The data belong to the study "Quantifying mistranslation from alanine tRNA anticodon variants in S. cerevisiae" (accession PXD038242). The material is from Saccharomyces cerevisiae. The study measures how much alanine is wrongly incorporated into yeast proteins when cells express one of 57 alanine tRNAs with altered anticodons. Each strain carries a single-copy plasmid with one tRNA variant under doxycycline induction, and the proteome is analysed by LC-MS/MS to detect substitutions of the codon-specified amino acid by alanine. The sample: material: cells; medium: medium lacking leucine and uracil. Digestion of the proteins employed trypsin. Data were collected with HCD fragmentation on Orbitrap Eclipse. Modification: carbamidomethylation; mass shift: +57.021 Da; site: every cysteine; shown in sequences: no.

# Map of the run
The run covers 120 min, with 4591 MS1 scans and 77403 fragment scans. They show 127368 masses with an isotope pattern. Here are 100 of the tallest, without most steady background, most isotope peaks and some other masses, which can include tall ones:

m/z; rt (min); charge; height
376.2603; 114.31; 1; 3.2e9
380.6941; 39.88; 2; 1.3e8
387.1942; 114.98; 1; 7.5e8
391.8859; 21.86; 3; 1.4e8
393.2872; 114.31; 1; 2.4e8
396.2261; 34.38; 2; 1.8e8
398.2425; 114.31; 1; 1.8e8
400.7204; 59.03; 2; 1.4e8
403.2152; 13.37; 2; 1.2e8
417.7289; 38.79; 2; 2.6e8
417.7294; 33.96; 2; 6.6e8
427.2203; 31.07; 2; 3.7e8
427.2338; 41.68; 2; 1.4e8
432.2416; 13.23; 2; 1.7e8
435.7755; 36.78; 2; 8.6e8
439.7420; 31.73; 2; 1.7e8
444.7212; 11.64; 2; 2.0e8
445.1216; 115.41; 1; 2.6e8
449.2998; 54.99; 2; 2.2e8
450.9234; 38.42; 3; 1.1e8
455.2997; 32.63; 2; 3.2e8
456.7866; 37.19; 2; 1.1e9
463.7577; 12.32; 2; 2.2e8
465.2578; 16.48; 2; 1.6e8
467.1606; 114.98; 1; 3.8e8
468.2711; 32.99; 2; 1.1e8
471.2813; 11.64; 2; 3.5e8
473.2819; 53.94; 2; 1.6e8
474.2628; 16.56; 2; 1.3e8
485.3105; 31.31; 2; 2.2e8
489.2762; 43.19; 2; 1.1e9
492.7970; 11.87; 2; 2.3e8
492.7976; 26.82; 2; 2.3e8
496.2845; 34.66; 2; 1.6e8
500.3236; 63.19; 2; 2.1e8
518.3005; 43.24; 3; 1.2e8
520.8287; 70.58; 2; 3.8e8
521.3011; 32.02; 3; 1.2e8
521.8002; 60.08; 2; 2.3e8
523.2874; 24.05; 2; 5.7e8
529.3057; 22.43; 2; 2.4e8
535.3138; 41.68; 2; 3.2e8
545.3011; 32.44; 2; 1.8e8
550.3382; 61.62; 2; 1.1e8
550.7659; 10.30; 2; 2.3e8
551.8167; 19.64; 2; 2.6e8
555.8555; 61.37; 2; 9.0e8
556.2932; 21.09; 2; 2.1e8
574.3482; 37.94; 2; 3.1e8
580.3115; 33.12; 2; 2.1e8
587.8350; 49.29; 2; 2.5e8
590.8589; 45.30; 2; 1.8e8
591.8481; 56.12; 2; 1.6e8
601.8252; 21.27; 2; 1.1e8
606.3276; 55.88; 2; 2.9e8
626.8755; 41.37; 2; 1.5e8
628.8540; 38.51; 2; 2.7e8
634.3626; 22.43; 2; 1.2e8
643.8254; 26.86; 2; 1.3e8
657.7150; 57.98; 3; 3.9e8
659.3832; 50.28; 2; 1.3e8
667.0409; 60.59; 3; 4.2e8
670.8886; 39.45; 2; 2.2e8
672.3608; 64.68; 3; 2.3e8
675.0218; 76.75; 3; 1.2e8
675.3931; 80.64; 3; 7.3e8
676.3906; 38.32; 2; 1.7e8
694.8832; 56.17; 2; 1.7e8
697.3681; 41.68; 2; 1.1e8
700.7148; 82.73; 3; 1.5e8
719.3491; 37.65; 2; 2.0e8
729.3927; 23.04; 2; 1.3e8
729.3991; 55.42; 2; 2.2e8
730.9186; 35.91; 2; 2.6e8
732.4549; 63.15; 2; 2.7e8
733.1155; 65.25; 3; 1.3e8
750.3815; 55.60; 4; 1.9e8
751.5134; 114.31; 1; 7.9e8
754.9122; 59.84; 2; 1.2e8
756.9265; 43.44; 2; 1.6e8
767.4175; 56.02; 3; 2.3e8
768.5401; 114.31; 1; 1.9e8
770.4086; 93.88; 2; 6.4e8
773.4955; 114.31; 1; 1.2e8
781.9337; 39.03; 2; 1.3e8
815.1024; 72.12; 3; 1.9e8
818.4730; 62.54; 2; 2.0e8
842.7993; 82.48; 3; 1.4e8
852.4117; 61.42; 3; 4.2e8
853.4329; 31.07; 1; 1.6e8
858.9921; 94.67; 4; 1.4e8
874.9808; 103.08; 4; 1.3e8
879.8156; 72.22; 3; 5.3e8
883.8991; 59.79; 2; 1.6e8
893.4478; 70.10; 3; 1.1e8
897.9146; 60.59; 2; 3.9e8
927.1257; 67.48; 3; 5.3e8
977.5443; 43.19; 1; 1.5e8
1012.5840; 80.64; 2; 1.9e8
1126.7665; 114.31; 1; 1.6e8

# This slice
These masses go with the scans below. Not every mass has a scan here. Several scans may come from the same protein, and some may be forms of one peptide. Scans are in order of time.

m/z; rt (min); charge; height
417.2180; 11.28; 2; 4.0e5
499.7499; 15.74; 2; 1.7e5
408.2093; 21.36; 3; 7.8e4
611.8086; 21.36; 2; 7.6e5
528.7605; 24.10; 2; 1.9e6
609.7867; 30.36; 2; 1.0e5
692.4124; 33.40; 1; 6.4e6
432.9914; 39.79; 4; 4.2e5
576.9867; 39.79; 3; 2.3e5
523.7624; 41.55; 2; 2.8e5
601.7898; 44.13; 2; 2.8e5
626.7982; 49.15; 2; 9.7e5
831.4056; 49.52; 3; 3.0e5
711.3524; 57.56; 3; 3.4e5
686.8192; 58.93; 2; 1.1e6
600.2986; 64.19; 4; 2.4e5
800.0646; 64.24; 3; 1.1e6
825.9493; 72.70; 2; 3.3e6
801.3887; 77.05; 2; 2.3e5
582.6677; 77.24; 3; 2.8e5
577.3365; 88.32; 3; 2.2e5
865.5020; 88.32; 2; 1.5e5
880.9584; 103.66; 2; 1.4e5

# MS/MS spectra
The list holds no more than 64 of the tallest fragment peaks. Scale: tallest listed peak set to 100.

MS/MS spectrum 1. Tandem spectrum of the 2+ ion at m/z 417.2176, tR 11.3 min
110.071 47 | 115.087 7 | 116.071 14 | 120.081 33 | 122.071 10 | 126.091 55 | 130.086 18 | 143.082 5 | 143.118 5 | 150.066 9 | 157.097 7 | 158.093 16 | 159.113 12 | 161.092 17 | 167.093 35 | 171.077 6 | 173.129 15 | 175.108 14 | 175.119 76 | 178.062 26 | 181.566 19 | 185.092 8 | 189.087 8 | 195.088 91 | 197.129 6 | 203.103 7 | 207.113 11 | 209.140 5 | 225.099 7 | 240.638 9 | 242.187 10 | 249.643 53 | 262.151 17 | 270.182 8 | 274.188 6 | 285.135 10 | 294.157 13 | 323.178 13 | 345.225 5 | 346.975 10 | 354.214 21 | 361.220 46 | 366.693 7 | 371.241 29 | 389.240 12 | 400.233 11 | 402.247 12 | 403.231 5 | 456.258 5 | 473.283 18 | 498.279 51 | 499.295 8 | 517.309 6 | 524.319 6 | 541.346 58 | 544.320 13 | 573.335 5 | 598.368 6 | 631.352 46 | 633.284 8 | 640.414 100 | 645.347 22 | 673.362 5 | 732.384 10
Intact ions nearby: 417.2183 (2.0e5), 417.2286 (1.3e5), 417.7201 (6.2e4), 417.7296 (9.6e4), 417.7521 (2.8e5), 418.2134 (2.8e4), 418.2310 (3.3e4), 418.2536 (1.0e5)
Call: TSFHSVR
Confidence: secure, 99%
Ion assignments: imm. H (110.071), imm. F (120.081), y_1-17 (158.093), a_2 (161.092), b_2-18 (171.077), y_1 (175.119), b_2 (189.087), y_4-18^2 (240.638), y_4^2 (249.643), y_2 (274.188), y_5^2 (323.178), y_3 (361.220), y_6^2 (366.693), y_4 (498.279), y_5 (645.347), y_6 (732.384)

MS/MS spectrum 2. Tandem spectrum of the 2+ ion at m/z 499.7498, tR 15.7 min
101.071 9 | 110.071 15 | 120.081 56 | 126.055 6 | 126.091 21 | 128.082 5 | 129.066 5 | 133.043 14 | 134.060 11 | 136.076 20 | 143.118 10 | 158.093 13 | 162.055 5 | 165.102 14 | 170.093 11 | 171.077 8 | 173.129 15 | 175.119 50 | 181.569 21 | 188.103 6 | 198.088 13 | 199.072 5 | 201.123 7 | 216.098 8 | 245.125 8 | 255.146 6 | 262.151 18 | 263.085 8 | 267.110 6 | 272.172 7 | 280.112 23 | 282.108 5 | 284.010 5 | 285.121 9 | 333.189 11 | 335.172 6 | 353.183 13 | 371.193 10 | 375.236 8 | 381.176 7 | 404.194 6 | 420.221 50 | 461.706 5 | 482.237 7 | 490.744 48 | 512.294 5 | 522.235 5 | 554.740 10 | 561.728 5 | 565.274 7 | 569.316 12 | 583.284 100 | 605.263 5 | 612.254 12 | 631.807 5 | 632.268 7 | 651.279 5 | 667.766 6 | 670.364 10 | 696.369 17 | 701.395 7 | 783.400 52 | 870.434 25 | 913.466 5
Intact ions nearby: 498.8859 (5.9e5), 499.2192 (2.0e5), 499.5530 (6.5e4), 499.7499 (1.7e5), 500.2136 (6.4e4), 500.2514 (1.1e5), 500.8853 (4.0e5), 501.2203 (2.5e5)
Call: QSSIYSASR
Confidence: secure, 99%
Ion assignments: a_1 (101.071), imm. Y (136.076), y_1-17 (158.093), internal-SI-28 (173.129), y_1 (175.119), a_2 (188.103), b_2-18 (198.088), b_2-17 (199.072), internal-SI (201.123), b_2 (216.098), y_2-17 (245.125), y_2 (262.151), b_3-18 (285.121), y_3 (333.189), y_4 (420.221), parent-18^2 (490.744), y_5-18 (565.274), y_5 (583.284), y_6 (696.369), y_7 (783.400), y_8 (870.434)

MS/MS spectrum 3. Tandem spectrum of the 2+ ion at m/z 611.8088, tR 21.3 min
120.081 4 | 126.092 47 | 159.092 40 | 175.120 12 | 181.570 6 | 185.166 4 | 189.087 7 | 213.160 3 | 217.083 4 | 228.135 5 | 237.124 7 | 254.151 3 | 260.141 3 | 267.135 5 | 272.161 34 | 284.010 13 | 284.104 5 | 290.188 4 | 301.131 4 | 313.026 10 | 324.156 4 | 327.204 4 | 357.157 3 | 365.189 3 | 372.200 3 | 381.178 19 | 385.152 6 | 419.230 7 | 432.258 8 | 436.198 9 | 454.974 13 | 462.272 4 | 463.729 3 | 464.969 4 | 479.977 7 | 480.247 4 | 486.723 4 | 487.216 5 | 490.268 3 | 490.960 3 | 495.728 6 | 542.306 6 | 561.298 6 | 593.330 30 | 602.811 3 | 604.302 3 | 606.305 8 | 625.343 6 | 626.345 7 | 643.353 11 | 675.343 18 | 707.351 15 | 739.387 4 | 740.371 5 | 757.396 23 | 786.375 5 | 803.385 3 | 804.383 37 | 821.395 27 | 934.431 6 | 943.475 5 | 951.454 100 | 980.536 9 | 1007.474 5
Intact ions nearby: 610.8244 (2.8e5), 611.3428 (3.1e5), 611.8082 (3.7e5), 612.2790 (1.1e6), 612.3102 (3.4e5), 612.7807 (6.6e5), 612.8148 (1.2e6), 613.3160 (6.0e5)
Call: TK(ac)FENESK(ac)R
Confidence: probable, 90%
Ion assignments: imm. F (120.081), imm. K(ac)-17 (126.092), y_1 (175.120), b_2-18 (254.151), b_2 (272.161), b_3 (419.230), y_3 (432.258), y_4 (561.298), y_5 (675.343), y_6-18 (786.375), y_6 (804.383), y_7-17 (934.431), y_7 (951.454)

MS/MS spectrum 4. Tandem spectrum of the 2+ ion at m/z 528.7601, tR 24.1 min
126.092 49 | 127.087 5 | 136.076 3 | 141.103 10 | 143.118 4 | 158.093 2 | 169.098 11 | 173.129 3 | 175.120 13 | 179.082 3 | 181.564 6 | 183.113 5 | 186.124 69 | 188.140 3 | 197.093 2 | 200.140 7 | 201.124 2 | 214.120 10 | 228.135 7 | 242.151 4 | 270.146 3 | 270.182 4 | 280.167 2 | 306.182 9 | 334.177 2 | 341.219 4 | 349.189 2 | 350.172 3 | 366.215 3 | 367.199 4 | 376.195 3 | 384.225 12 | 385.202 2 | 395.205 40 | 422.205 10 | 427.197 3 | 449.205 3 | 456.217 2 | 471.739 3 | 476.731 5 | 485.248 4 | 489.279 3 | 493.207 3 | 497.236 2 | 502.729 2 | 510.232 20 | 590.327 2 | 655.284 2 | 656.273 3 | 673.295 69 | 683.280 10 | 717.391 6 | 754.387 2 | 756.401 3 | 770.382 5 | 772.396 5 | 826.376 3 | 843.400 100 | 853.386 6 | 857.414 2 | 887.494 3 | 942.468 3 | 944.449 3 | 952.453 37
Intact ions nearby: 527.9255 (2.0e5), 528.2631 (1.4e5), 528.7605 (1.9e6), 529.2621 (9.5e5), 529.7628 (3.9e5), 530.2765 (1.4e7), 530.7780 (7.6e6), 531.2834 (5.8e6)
Call: NVK(ac)YDGYR
Confidence: secure, 99%
Ion assignments: imm. K(ac)-17 (126.092), imm. Y (136.076), imm. K(ac) (143.118), y_1-17 (158.093), y_1 (175.120), a_2 (186.124), b_2-17 (197.093), b_2 (214.120), internal-VK(ac) (270.182), internal-K(ac)Y-28 (306.182), internal-K(ac)Y (334.177), b_3-18 (366.215), b_3-17 (367.199), b_3 (384.225), y_3 (395.205), y_6^2 (422.205), internal-K(ac)YD (449.205), y_7^2 (471.739), y_4-17 (493.207), y_4 (510.232), y_5-18 (655.284), y_5-17 (656.273), y_5 (673.295), y_6-17 (826.376), y_6 (843.400), y_7 (942.468)

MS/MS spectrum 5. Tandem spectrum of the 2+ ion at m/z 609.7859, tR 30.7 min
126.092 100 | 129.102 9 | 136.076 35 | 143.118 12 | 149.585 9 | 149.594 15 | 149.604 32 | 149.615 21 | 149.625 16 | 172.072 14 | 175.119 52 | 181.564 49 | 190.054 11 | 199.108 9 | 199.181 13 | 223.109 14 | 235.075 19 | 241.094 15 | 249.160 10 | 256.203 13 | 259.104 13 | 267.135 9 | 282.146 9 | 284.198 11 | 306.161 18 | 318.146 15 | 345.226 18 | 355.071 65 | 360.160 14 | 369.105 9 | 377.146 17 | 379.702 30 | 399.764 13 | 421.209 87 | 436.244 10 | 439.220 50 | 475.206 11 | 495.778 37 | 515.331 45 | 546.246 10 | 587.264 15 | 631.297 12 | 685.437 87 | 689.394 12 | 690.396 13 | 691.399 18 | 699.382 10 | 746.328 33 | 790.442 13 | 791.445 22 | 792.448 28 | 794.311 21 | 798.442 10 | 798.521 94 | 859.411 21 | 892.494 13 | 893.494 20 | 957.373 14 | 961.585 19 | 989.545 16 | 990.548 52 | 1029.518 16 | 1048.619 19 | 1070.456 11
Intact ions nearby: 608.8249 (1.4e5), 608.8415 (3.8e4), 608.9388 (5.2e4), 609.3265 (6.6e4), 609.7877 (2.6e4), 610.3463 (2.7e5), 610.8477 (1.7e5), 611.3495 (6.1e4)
Call: (ac)-M(ox)K(ac)LDTSHMR
Confidence: secure, 99%
Ion assignments: imm. K(ac)-17 (126.092), imm. K(ac) (143.118), y_1 (175.119), b_1 (190.054), y_2 (306.161), b_2 (360.160), y_5 (631.297), y_6 (746.328), y_7 (859.411), y_8 (1029.518)

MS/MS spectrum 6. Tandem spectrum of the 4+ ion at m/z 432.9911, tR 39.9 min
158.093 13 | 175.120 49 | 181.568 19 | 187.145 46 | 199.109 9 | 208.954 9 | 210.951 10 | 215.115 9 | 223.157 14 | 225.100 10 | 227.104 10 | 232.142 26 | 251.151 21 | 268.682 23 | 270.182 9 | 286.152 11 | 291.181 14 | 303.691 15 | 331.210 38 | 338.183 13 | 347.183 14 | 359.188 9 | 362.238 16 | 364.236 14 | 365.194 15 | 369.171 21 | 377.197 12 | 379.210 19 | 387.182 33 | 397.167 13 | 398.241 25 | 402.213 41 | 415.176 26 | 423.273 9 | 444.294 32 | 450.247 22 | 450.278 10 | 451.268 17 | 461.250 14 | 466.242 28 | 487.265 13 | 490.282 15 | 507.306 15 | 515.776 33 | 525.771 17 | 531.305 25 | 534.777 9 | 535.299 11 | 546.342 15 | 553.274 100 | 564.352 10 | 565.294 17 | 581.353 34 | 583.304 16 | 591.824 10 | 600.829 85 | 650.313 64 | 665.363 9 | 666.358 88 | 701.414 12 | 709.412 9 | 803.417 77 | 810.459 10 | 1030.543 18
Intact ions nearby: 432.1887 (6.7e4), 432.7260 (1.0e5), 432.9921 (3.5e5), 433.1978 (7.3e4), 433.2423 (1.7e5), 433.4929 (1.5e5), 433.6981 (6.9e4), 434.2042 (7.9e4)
Call: LLHSLPEETQHIVGR
Confidence: secure, 99%
Ion assignments: y_1-17 (158.093), y_1 (175.120), y_2-17 (215.115), y_2 (232.142), internal-IVG (270.182), y_5^2 (291.181), y_3 (331.210), internal-LHS (338.183), b_3 (364.236), internal-QHI (379.210), a_4 (423.273), y_4 (444.294), b_4 (451.268), y_8-18^2 (461.250), y_9-18^2 (525.771), y_9^2 (534.777), b_5-18 (546.342), b_5 (564.352), y_5 (581.353), y_10^2 (583.304), y_6 (709.412), y_7 (810.459)

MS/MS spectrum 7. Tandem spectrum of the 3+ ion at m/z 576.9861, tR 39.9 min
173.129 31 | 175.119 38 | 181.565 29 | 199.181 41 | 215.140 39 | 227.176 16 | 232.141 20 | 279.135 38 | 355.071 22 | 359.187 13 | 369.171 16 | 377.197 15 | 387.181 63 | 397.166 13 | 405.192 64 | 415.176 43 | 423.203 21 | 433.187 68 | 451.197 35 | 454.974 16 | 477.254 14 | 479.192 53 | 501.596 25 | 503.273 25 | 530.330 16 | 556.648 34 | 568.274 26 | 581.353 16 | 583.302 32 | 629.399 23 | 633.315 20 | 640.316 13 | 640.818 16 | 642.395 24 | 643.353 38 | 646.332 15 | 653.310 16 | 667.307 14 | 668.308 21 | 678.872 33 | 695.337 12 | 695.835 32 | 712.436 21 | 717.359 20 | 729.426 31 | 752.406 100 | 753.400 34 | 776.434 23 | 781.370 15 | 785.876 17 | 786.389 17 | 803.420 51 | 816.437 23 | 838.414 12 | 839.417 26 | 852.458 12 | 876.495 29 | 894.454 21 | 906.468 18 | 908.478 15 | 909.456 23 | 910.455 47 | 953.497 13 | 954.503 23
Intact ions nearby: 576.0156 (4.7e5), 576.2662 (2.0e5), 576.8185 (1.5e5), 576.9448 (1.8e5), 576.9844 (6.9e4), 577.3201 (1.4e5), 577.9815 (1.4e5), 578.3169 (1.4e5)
Same neutral mass as scan 6, in a different charge state and at about the same time. Recurring here: scan 6's y_1, y_2, y_5 and y_10^2.
Call: LLHSLPEETQHIVGR
Confidence: probable, 90%
Ion assignments: y_1 (175.119), a_2 (199.181), b_2 (227.176), y_2 (232.141), y_13^3 (501.596), y_5 (581.353), y_10^2 (583.302)

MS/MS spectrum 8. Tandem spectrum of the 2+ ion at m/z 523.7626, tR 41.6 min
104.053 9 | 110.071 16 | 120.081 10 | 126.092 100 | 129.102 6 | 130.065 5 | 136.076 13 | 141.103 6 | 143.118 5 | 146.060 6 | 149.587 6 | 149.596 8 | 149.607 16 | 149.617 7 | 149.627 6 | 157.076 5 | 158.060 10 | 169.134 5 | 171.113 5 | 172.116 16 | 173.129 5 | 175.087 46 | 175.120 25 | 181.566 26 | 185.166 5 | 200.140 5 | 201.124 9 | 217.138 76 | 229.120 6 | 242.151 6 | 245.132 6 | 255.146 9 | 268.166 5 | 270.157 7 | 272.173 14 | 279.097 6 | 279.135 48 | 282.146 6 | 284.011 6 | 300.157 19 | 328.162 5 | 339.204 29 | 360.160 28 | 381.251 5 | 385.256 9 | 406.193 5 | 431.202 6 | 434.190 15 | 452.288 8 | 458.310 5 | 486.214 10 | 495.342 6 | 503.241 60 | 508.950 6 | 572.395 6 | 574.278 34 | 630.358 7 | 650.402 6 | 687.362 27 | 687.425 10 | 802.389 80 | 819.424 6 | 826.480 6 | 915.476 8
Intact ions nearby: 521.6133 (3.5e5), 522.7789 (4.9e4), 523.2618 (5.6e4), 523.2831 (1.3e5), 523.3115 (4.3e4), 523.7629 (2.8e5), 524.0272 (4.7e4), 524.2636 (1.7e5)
Call: MIDLAPACR
Confidence: secure, 99%
Ion assignments: imm. M (104.053), y_1 (175.120), a_2 (217.138), b_2 (245.132), internal-DLA (300.157), b_3 (360.160), y_4-17 (486.214), y_4 (503.241), y_5 (574.278), y_6 (687.362), y_7 (802.389), y_8 (915.476)

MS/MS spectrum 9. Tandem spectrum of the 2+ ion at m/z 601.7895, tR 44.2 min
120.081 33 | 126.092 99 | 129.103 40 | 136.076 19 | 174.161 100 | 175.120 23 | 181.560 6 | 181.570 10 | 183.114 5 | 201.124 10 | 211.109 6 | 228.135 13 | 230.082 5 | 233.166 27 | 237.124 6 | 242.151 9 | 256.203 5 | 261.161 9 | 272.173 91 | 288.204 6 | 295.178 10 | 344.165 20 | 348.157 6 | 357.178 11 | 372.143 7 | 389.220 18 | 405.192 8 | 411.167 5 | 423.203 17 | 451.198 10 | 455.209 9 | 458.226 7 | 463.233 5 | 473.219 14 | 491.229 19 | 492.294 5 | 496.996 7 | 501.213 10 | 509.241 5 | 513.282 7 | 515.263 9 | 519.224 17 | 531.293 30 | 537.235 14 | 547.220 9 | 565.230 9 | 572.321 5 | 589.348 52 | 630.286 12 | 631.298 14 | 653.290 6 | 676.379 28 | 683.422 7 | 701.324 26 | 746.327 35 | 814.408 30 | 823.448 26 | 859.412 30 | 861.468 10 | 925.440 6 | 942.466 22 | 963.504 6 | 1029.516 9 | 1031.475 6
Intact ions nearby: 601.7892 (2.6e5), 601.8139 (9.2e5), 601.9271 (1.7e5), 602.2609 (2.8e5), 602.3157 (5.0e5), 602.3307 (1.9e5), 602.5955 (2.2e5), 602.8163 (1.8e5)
Compared with scan 5, this peptide measures about 15.99 Da lighter. Recurring here: scan 5's y_1, y_5, y_6, y_7 and y_8. Shifted by that mass: scan 5's b_2 to 344.165.
Call: (ac)-MK(ac)LDTSHMR
Confidence: probable, 90%
Ion assignments: imm. K(ac)-17 (126.092), y_1 (175.120), b_2 (344.165), y_8^2 (515.263), y_5 (631.298), y_6 (746.327), y_7 (859.412), y_8 (1029.516)

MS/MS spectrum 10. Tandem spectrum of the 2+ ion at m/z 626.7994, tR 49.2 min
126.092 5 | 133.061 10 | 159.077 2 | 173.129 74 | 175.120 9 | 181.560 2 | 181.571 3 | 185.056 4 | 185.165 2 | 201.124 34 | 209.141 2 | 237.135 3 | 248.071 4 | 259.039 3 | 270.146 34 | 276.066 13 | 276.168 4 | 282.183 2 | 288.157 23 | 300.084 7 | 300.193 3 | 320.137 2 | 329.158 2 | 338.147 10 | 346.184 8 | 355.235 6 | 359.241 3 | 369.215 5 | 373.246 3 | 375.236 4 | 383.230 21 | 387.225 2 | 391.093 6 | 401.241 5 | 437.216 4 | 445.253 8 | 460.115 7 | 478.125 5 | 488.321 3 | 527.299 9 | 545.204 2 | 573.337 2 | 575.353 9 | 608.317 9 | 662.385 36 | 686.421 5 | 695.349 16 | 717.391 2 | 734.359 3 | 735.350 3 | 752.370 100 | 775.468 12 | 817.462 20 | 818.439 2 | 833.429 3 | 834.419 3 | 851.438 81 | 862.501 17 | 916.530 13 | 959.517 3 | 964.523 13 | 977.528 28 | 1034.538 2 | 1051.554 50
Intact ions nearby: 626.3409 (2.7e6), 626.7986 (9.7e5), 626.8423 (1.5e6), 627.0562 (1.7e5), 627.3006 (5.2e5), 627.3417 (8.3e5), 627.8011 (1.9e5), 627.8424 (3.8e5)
Call: DCDSLSSLVTR
Confidence: secure, 99%
Ion assignments: y_1 (175.120), a_2 (248.071), internal-SLS-18 (270.146), b_2 (276.066), y_2 (276.168), internal-SLV-18 (282.183), internal-SLS (288.157), internal-SLV (300.193), y_3 (375.236), internal-SSLV (387.225), b_3 (391.093), internal-LSSL (401.241), b_4-18 (460.115), b_4 (478.125), y_4 (488.321), y_5 (575.353), y_6 (662.385), y_7 (775.468), y_8 (862.501), y_9-18 (959.517), y_9 (977.528)
Likely co-fragmented peptide: AEHVMLVDLAR, 2+, precursor 627.34. Ions: b_3 (338.147), y_3 (359.241), b_4 (437.216), y_5 (573.337), y_6 (686.421), y_7 (817.462), y_8 (916.530)

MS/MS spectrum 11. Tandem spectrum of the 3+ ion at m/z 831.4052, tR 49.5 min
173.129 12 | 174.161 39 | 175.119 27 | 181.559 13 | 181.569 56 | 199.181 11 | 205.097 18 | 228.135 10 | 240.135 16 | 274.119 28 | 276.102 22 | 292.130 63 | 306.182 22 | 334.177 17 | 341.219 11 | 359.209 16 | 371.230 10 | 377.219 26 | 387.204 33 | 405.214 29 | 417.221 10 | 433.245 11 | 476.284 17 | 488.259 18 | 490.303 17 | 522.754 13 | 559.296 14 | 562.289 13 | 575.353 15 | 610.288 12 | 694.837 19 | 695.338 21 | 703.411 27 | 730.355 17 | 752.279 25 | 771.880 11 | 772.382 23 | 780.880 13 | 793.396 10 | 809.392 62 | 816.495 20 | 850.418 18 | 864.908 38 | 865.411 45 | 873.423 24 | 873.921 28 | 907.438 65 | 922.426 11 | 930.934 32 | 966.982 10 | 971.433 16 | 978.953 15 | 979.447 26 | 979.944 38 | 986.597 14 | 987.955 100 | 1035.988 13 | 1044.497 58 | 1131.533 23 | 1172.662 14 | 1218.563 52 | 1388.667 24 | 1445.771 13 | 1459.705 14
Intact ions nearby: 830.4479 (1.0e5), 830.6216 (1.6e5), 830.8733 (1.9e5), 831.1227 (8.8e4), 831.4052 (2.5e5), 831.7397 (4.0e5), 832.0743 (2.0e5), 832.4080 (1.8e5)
Call: FGSLINDQGTAGLSSHGGSFAAQNR
Confidence: secure, 99%
Ion assignments: y_1 (175.119), b_2 (205.097), internal-IN (228.135), b_3-18 (274.119), b_3 (292.130), internal-LIN (341.219), internal-GSLI (371.230), a_4 (377.219), b_4-18 (387.204), b_4 (405.214), y_3 (417.221), y_4 (488.259), y_10^2 (522.754), y_5 (559.296), y_14^2 (694.837), y_14^2 isotope (695.338), y_15^2 (730.355), y_16-18^2 (771.880), y_16^2 (780.880), y_7 (793.396), y_17^2 (809.392), y_8 (850.418), y_18-17^2 (864.908), y_18-17^2 isotope (865.411), y_18^2 (873.423), y_18^2 isotope (873.921), y_9 (907.438), y_19-17^2 (922.426), y_19^2 (930.934), y_20-18^2 (978.953), y_20-17^2 (979.447), y_20-17^2 isotope (979.944), y_20^2 (987.955), y_21-17^2 (1035.988), y_10 (1044.497), y_11 (1131.533), y_12 (1218.563), y_14 (1388.667), y_15 (1459.705)

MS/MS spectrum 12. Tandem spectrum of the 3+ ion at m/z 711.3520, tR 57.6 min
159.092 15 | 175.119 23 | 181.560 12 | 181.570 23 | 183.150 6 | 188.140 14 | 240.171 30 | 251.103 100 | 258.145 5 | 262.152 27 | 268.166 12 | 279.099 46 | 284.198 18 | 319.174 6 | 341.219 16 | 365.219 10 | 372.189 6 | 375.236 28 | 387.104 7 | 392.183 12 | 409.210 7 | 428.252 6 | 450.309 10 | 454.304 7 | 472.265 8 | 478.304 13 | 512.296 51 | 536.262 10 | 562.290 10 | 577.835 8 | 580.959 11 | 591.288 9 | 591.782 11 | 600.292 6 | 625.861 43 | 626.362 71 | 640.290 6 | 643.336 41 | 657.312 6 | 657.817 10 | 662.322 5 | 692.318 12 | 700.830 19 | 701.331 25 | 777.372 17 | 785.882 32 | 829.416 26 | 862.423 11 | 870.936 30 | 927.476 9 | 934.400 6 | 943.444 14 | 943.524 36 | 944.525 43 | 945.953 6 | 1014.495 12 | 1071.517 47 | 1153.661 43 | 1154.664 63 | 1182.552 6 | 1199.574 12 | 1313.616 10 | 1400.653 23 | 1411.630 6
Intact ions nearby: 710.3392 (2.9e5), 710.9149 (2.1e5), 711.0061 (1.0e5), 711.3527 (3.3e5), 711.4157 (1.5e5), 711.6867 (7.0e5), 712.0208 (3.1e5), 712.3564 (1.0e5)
Call: DYLK(ac)K(ac)SNQGANWMHLSR
Confidence: probable, 90%
Ion assignments: imm. W (159.092), y_1 (175.119), a_2 (251.103), internal-K(ac)S (258.145), y_2 (262.152), b_2 (279.099), internal-LK(ac) (284.198), internal-K(ac)K(ac) (341.219), internal-K(ac)SN (372.189), y_3 (375.236), b_3 (392.183), internal-K(ac)K(ac)S (428.252), internal-LK(ac)K(ac) (454.304), y_4 (512.296), y_9^2 (536.262), b_4 (562.290), y_14^3 (580.959), y_10-18^2 (591.288), y_10-17^2 (591.782), y_10^2 (600.292), y_5 (643.336), y_11^2 (657.312), y_12-17^2 (692.318), y_12^2 (700.830), y_12^2 isotope (701.331), y_13-17^2 (777.372), y_13^2 (785.882), y_6 (829.416), y_14-17^2 (862.423), y_14^2 (870.936), y_15^2 (927.476), y_8 (1014.495), y_9 (1071.517), y_10-17 (1182.552), y_10 (1199.574), y_11 (1313.616), y_12 (1400.653)

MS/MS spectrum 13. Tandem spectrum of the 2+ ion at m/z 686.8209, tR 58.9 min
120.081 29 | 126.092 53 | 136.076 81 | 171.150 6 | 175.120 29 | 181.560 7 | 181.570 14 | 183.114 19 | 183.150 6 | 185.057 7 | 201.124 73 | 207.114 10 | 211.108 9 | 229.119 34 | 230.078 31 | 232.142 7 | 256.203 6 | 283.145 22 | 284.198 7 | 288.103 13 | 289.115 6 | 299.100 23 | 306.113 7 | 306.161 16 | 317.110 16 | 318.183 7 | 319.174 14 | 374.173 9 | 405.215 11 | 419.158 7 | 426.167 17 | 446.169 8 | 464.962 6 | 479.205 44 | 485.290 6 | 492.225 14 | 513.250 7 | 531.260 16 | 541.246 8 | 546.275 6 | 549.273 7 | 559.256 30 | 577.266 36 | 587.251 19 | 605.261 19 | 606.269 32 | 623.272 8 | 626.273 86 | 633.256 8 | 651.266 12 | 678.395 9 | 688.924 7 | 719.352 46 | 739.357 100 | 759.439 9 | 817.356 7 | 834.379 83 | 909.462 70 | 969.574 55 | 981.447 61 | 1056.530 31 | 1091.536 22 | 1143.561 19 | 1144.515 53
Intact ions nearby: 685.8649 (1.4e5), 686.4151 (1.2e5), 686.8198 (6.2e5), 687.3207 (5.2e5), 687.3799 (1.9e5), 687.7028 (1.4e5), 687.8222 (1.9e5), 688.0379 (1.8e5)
Call: DNSFK(ac)LFCSGR
Confidence: secure, 99%
Ion assignments: imm. F (120.081), imm. K(ac)-17 (126.092), y_1 (175.120), b_2 (230.078), y_2 (232.142), a_3 (289.115), b_3-18 (299.100), b_3 (317.110), y_3 (319.174), internal-SFK(ac) (405.215), b_4-18 (446.169), y_4 (479.205), y_5 (626.273), y_6 (739.357), y_7 (909.462), y_8 (1056.530), y_9 (1143.561)

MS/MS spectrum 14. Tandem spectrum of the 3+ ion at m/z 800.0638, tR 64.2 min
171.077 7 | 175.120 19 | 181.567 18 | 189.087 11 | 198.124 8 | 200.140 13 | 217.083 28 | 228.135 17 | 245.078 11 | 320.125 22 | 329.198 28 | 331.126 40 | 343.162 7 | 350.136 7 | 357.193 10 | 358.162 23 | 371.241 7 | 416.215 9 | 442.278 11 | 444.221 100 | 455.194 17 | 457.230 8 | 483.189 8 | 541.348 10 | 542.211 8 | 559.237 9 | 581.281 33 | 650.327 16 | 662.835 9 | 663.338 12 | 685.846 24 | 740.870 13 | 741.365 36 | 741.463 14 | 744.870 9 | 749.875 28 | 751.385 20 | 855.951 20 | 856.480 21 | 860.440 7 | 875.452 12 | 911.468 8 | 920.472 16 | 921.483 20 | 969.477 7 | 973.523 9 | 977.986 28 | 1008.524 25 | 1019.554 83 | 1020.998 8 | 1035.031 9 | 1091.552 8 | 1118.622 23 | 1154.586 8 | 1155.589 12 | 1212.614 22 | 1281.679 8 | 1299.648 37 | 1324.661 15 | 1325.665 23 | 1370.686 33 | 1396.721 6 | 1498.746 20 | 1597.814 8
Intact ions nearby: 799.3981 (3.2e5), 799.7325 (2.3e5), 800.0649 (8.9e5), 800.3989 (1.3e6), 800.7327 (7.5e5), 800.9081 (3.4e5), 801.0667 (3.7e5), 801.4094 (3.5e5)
Call: TDNLDELVQASGFSK(ac)K(ac)HPGDR
Confidence: probable, 90%
Ion assignments: y_1 (175.120), a_2 (189.087), internal-NL-28 (200.140), b_2 (217.083), internal-NL (228.135), internal-DE (245.078), b_3 (331.126), internal-DNL (343.162), internal-LDE (358.162), y_4 (444.221), internal-DELV (457.230), b_5-17 (542.211), b_5 (559.237), y_5 (581.281), y_11^2 (650.327), y_12^2 (685.846), y_13-18^2 (740.870), y_13-17^2 (741.365), y_13^2 (749.875), y_6 (751.385), y_15^2 (855.951), y_16-18^2 (911.468), y_16^2 (920.472), y_7 (921.483), b_17-17^2 (969.477), b_17^2 (977.986), y_8 (1008.524), y_19^2 (1091.552), y_9 (1155.589), y_10 (1212.614), y_11 (1299.648), y_12 (1370.686), y_13 (1498.746), y_14 (1597.814)

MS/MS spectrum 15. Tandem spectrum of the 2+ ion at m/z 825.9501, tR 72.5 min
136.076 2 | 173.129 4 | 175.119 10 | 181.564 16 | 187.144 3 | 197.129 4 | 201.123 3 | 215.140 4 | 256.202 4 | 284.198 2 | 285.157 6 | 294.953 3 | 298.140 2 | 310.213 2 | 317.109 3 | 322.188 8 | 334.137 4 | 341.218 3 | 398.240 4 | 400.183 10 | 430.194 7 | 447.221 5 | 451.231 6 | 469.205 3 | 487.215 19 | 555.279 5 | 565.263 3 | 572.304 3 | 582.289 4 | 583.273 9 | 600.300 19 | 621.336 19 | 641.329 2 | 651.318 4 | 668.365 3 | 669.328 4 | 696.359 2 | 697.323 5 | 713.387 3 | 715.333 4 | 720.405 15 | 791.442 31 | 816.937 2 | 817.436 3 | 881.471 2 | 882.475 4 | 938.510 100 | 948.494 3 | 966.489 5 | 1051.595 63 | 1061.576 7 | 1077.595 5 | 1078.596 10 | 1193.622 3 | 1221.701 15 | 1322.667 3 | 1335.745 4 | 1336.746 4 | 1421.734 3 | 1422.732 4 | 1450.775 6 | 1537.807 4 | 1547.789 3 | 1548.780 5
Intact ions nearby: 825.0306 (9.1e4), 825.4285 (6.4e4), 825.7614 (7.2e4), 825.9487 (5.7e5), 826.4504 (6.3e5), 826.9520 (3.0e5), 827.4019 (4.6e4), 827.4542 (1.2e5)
Call: ISDNK(ac)IFAVK(ac)EFR
Confidence: probable, 90%
Ion assignments: a_2 (173.129), y_1 (175.119), b_2 (201.123), internal-K(ac)I-28 (256.202), internal-K(ac)I (284.198), internal-NK(ac) (285.157), b_3-18 (298.140), internal-SDN (317.109), y_2 (322.188), internal-AVK(ac) (341.218), internal-NK(ac)I (398.240), internal-DNK(ac) (400.183), b_4 (430.194), y_3 (451.231), internal-SDNK(ac) (487.215), a_5 (572.304), b_5-18 (582.289), b_5-17 (583.273), b_5 (600.300), y_4 (621.336), b_6-17 (696.359), b_6 (713.387), y_5 (720.405), y_6 (791.442), parent-18^2 (816.937), parent-17^2 (817.436), y_7 (938.510), y_8 (1051.595), y_9 (1221.701), y_10 (1335.745), y_10 isotope (1336.746), y_11 (1450.775), y_12 (1537.807)

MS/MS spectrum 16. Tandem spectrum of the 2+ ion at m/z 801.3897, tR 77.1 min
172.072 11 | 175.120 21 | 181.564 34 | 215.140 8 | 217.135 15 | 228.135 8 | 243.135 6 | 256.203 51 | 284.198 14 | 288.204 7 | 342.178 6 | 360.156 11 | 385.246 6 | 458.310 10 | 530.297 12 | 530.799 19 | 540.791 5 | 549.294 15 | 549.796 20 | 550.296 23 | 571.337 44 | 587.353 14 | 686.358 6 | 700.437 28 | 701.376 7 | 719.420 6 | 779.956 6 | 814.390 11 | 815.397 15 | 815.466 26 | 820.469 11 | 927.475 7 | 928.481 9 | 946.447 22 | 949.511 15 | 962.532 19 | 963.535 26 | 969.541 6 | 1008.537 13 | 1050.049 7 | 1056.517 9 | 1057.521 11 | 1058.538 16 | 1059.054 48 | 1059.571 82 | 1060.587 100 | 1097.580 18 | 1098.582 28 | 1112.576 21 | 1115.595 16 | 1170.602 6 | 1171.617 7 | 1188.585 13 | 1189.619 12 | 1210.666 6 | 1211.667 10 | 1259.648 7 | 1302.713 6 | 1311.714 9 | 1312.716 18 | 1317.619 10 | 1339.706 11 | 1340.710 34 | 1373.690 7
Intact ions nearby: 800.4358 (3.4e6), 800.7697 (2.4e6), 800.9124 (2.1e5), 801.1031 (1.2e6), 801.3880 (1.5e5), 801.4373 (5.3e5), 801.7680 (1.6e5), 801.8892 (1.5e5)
Call: GNIEEIMEDPWIR
Confidence: probable, 90%
Ion assignments: b_2 (172.072), y_1 (175.120), y_2 (288.204), y_4 (571.337), y_5 (686.358), y_7 (946.447), y_9 (1188.585), y_10 (1317.619)
Likely co-fragmented peptide: INNFYETFGQVLR, 2+, precursor 800.91. Ions: b_2 (228.135), b_3 (342.178), y_6 (719.420), y_7 (820.469), y_8 (949.511), y_9 (1112.576), y_10 (1259.648), y_11 (1373.690)

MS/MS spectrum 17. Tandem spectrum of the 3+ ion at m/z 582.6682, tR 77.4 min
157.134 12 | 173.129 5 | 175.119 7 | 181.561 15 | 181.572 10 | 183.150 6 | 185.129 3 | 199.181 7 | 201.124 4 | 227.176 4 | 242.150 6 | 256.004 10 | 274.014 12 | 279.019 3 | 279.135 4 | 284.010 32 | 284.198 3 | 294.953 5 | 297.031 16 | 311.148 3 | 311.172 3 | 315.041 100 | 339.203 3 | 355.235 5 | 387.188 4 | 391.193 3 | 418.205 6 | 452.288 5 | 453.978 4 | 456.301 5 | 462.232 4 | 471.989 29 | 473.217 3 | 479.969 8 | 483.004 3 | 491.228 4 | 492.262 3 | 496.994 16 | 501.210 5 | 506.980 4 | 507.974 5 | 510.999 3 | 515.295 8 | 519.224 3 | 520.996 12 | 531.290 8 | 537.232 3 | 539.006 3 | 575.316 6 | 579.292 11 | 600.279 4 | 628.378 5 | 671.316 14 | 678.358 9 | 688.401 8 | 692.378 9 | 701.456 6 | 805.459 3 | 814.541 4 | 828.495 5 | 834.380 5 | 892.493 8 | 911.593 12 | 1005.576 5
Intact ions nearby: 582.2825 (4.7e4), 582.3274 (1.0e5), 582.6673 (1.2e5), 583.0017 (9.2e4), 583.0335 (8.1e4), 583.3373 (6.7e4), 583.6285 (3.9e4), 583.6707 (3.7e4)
Call: AISDLAK(ac)LSLISK(ac)M(ox)R
Confidence: uncertain, 40%
Ion assignments: a_2 (157.134), y_1 (175.119), b_2 (185.129), b_4 (387.188), y_3 (492.262), y_4-64 (515.295), y_4 (579.292), y_5-64 (628.378), y_5 (692.378), y_6 (805.459), y_7-64 (828.495), y_7 (892.493), y_8 (1005.576)

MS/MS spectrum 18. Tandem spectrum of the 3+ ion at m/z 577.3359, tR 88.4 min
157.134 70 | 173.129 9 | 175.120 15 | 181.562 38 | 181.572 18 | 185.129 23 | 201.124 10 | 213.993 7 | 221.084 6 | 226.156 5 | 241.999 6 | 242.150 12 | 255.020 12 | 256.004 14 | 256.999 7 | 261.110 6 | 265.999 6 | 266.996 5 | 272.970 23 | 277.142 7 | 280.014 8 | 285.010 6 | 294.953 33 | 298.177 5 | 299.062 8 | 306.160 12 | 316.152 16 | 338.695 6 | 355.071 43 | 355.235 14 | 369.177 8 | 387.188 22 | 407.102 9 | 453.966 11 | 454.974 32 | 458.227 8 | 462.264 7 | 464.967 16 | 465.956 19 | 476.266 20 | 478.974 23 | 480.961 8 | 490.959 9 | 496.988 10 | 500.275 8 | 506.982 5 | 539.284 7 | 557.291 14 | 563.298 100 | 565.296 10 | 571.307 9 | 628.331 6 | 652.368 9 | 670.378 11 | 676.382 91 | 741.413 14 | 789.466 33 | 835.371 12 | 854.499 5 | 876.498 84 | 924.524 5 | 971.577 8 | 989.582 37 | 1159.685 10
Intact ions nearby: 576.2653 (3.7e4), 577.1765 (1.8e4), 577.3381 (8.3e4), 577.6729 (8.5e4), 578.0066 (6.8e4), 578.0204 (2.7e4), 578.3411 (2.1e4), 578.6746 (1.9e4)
Call: AISDLAK(ac)LSLISK(ac)MR
Confidence: probable, 90%
Ion assignments: a_2 (157.134), internal-IS-28 (173.129), y_1 (175.120), b_2 (185.129), internal-IS (201.124), internal-AK(ac) (242.150), y_2 (306.160), internal-ISD (316.152), y_5^2 (338.695), internal-LAK(ac) (355.235), b_4-18 (369.177), b_4 (387.188), b_9-18^2 (462.264), y_3 (476.266), b_5 (500.275), y_4 (563.298), b_6 (571.307), y_5 (676.382), b_7 (741.413), y_6 (789.466), b_8 (854.499), y_7 (876.498), y_8-18 (971.577), y_8 (989.582), y_9 (1159.685)

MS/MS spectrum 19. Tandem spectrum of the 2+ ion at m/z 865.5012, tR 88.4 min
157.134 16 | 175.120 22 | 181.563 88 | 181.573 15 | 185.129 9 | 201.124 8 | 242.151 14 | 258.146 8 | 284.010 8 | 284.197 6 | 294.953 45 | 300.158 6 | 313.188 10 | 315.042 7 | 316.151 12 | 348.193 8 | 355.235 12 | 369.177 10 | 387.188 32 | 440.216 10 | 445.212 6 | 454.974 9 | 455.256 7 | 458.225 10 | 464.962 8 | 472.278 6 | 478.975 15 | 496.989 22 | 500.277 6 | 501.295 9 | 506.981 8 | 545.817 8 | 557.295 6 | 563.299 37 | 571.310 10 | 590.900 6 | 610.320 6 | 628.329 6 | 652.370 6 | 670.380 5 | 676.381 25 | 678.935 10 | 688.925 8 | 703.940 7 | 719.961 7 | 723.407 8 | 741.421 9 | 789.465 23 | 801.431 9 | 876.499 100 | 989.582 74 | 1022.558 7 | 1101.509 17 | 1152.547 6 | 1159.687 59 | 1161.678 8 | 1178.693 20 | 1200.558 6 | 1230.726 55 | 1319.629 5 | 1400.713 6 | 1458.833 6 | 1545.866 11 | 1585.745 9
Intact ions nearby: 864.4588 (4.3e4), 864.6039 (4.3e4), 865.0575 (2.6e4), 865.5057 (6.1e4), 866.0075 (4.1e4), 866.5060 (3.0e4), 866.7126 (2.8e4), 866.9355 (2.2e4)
The same neutral mass as scan 18, in a different charge state and at about the same time. Shared peaks include that scan's b_7, y_1, y_4, y_5, y_6, y_7, y_8 and y_9.
Call: AISDLAK(ac)LSLISK(ac)MR
Confidence: probable, 90%
Ion assignments: a_2 (157.134), y_1 (175.120), b_2 (185.129), internal-IS (201.124), internal-AK(ac) (242.151), internal-SK(ac) (258.146), internal-K(ac)L (284.197), internal-DLA (300.158), internal-ISD (316.151), internal-LAK(ac) (355.235), b_4-18 (369.177), b_4 (387.188), a_5 (472.278), b_5 (500.277), y_4 (563.299), b_6 (571.310), y_5 (676.381), b_7-18 (723.407), b_7 (741.421), y_6 (789.465), y_7 (876.499), y_8 (989.582), y_9 (1159.687), y_10 (1230.726), y_12 (1458.833), y_13 (1545.866)

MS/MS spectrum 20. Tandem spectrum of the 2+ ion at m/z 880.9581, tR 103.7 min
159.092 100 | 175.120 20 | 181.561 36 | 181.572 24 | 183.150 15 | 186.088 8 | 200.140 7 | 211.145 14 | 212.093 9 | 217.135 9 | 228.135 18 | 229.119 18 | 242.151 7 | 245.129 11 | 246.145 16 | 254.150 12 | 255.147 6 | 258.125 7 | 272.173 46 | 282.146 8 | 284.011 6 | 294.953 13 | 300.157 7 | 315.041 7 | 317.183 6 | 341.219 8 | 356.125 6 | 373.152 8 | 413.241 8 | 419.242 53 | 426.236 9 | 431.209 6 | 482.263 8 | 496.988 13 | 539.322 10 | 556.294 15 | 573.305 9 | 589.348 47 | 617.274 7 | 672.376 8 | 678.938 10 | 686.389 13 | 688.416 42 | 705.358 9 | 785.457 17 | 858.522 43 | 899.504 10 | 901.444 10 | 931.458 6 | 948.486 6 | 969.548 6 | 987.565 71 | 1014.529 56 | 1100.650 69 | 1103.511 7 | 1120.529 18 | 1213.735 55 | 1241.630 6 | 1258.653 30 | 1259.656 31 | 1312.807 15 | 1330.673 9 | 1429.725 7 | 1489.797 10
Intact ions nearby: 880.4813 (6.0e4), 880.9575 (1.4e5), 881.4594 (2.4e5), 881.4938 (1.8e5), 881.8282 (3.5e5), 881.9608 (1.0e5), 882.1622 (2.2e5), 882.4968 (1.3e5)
Call: LPISQFVNDPFWANI
Confidence: secure, 99%
Ion assignments: imm. W (159.092), a_2 (183.150), b_2 (211.145), y_2-18 (228.135), y_2-17 (229.119), y_2 (246.145), y_3-17 (300.157), y_3 (317.183), internal-PISQ (426.236), internal-PFW (431.209), b_5 (539.322), internal-PISQF (573.305), internal-PISQFV (672.376), b_6 (686.389), b_7 (785.457), b_8 (899.504), b_9 (1014.529), b_11-17 (1241.630), b_11 (1258.653), b_11 isotope (1259.656)

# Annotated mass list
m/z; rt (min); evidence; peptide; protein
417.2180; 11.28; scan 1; TSFHSVR; RIO2
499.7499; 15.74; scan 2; QSSIYSASR; NPR1
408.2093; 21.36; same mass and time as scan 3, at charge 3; TK(ac)FENESK(ac)R; NPR1
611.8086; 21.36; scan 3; TK(ac)FENESK(ac)R; NPR1
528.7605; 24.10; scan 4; NVK(ac)YDGYR; RIO2
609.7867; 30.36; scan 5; (ac)-M(ox)K(ac)LDTSHMR; RIO2
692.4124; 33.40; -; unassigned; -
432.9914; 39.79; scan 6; LLHSLPEETQHIVGR; NPR1
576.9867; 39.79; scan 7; LLHSLPEETQHIVGR; NPR1
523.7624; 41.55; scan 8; MIDLAPACR; NPR1
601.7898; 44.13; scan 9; (ac)-MK(ac)LDTSHMR; RIO2
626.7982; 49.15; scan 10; DCDSLSSLVTR; NPR1
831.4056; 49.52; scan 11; FGSLINDQGTAGLSSHGGSFAAQNR; NPR1
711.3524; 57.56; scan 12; DYLK(ac)K(ac)SNQGANWMHLSR; RIO2
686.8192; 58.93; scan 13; DNSFK(ac)LFCSGR; NPR1
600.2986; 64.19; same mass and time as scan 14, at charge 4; TDNLDELVQASGFSK(ac)K(ac)HPGDR; RIO2
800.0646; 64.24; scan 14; TDNLDELVQASGFSK(ac)K(ac)HPGDR; RIO2
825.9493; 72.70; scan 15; ISDNK(ac)IFAVK(ac)EFR; NPR1
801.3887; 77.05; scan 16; GNIEEIMEDPWIR; NPR1
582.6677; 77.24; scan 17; AISDLAK(ac)LSLISK(ac)M(ox)R (only a guess); RIO2, if the peptide is right
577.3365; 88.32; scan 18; AISDLAK(ac)LSLISK(ac)MR; RIO2
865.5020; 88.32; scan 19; AISDLAK(ac)LSLISK(ac)MR; RIO2
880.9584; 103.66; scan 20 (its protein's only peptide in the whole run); LPISQFVNDPFWANI; HIS2 (rests on one peptide)

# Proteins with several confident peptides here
- Scans 1, 4, 5, 9, 12, 14, 18 and 19: 6 peptides of Serine/threonine-protein kinase RIO2 (RIO2, P40160). These scans cover residues 1-9, 52-74, 130-136, 140-156 and 318-338 of its 425 residues. Scan 17 may belong here too.
- Scans 2, 3, 6, 7, 8, 10, 11, 13, 15 and 16: 9 peptides of Nitrogen permease reactivator protein (NPR1, P22211). These scans cover residues 123-147, 315-323, 458-479, 648-669 and 707-743 of its 790 residues.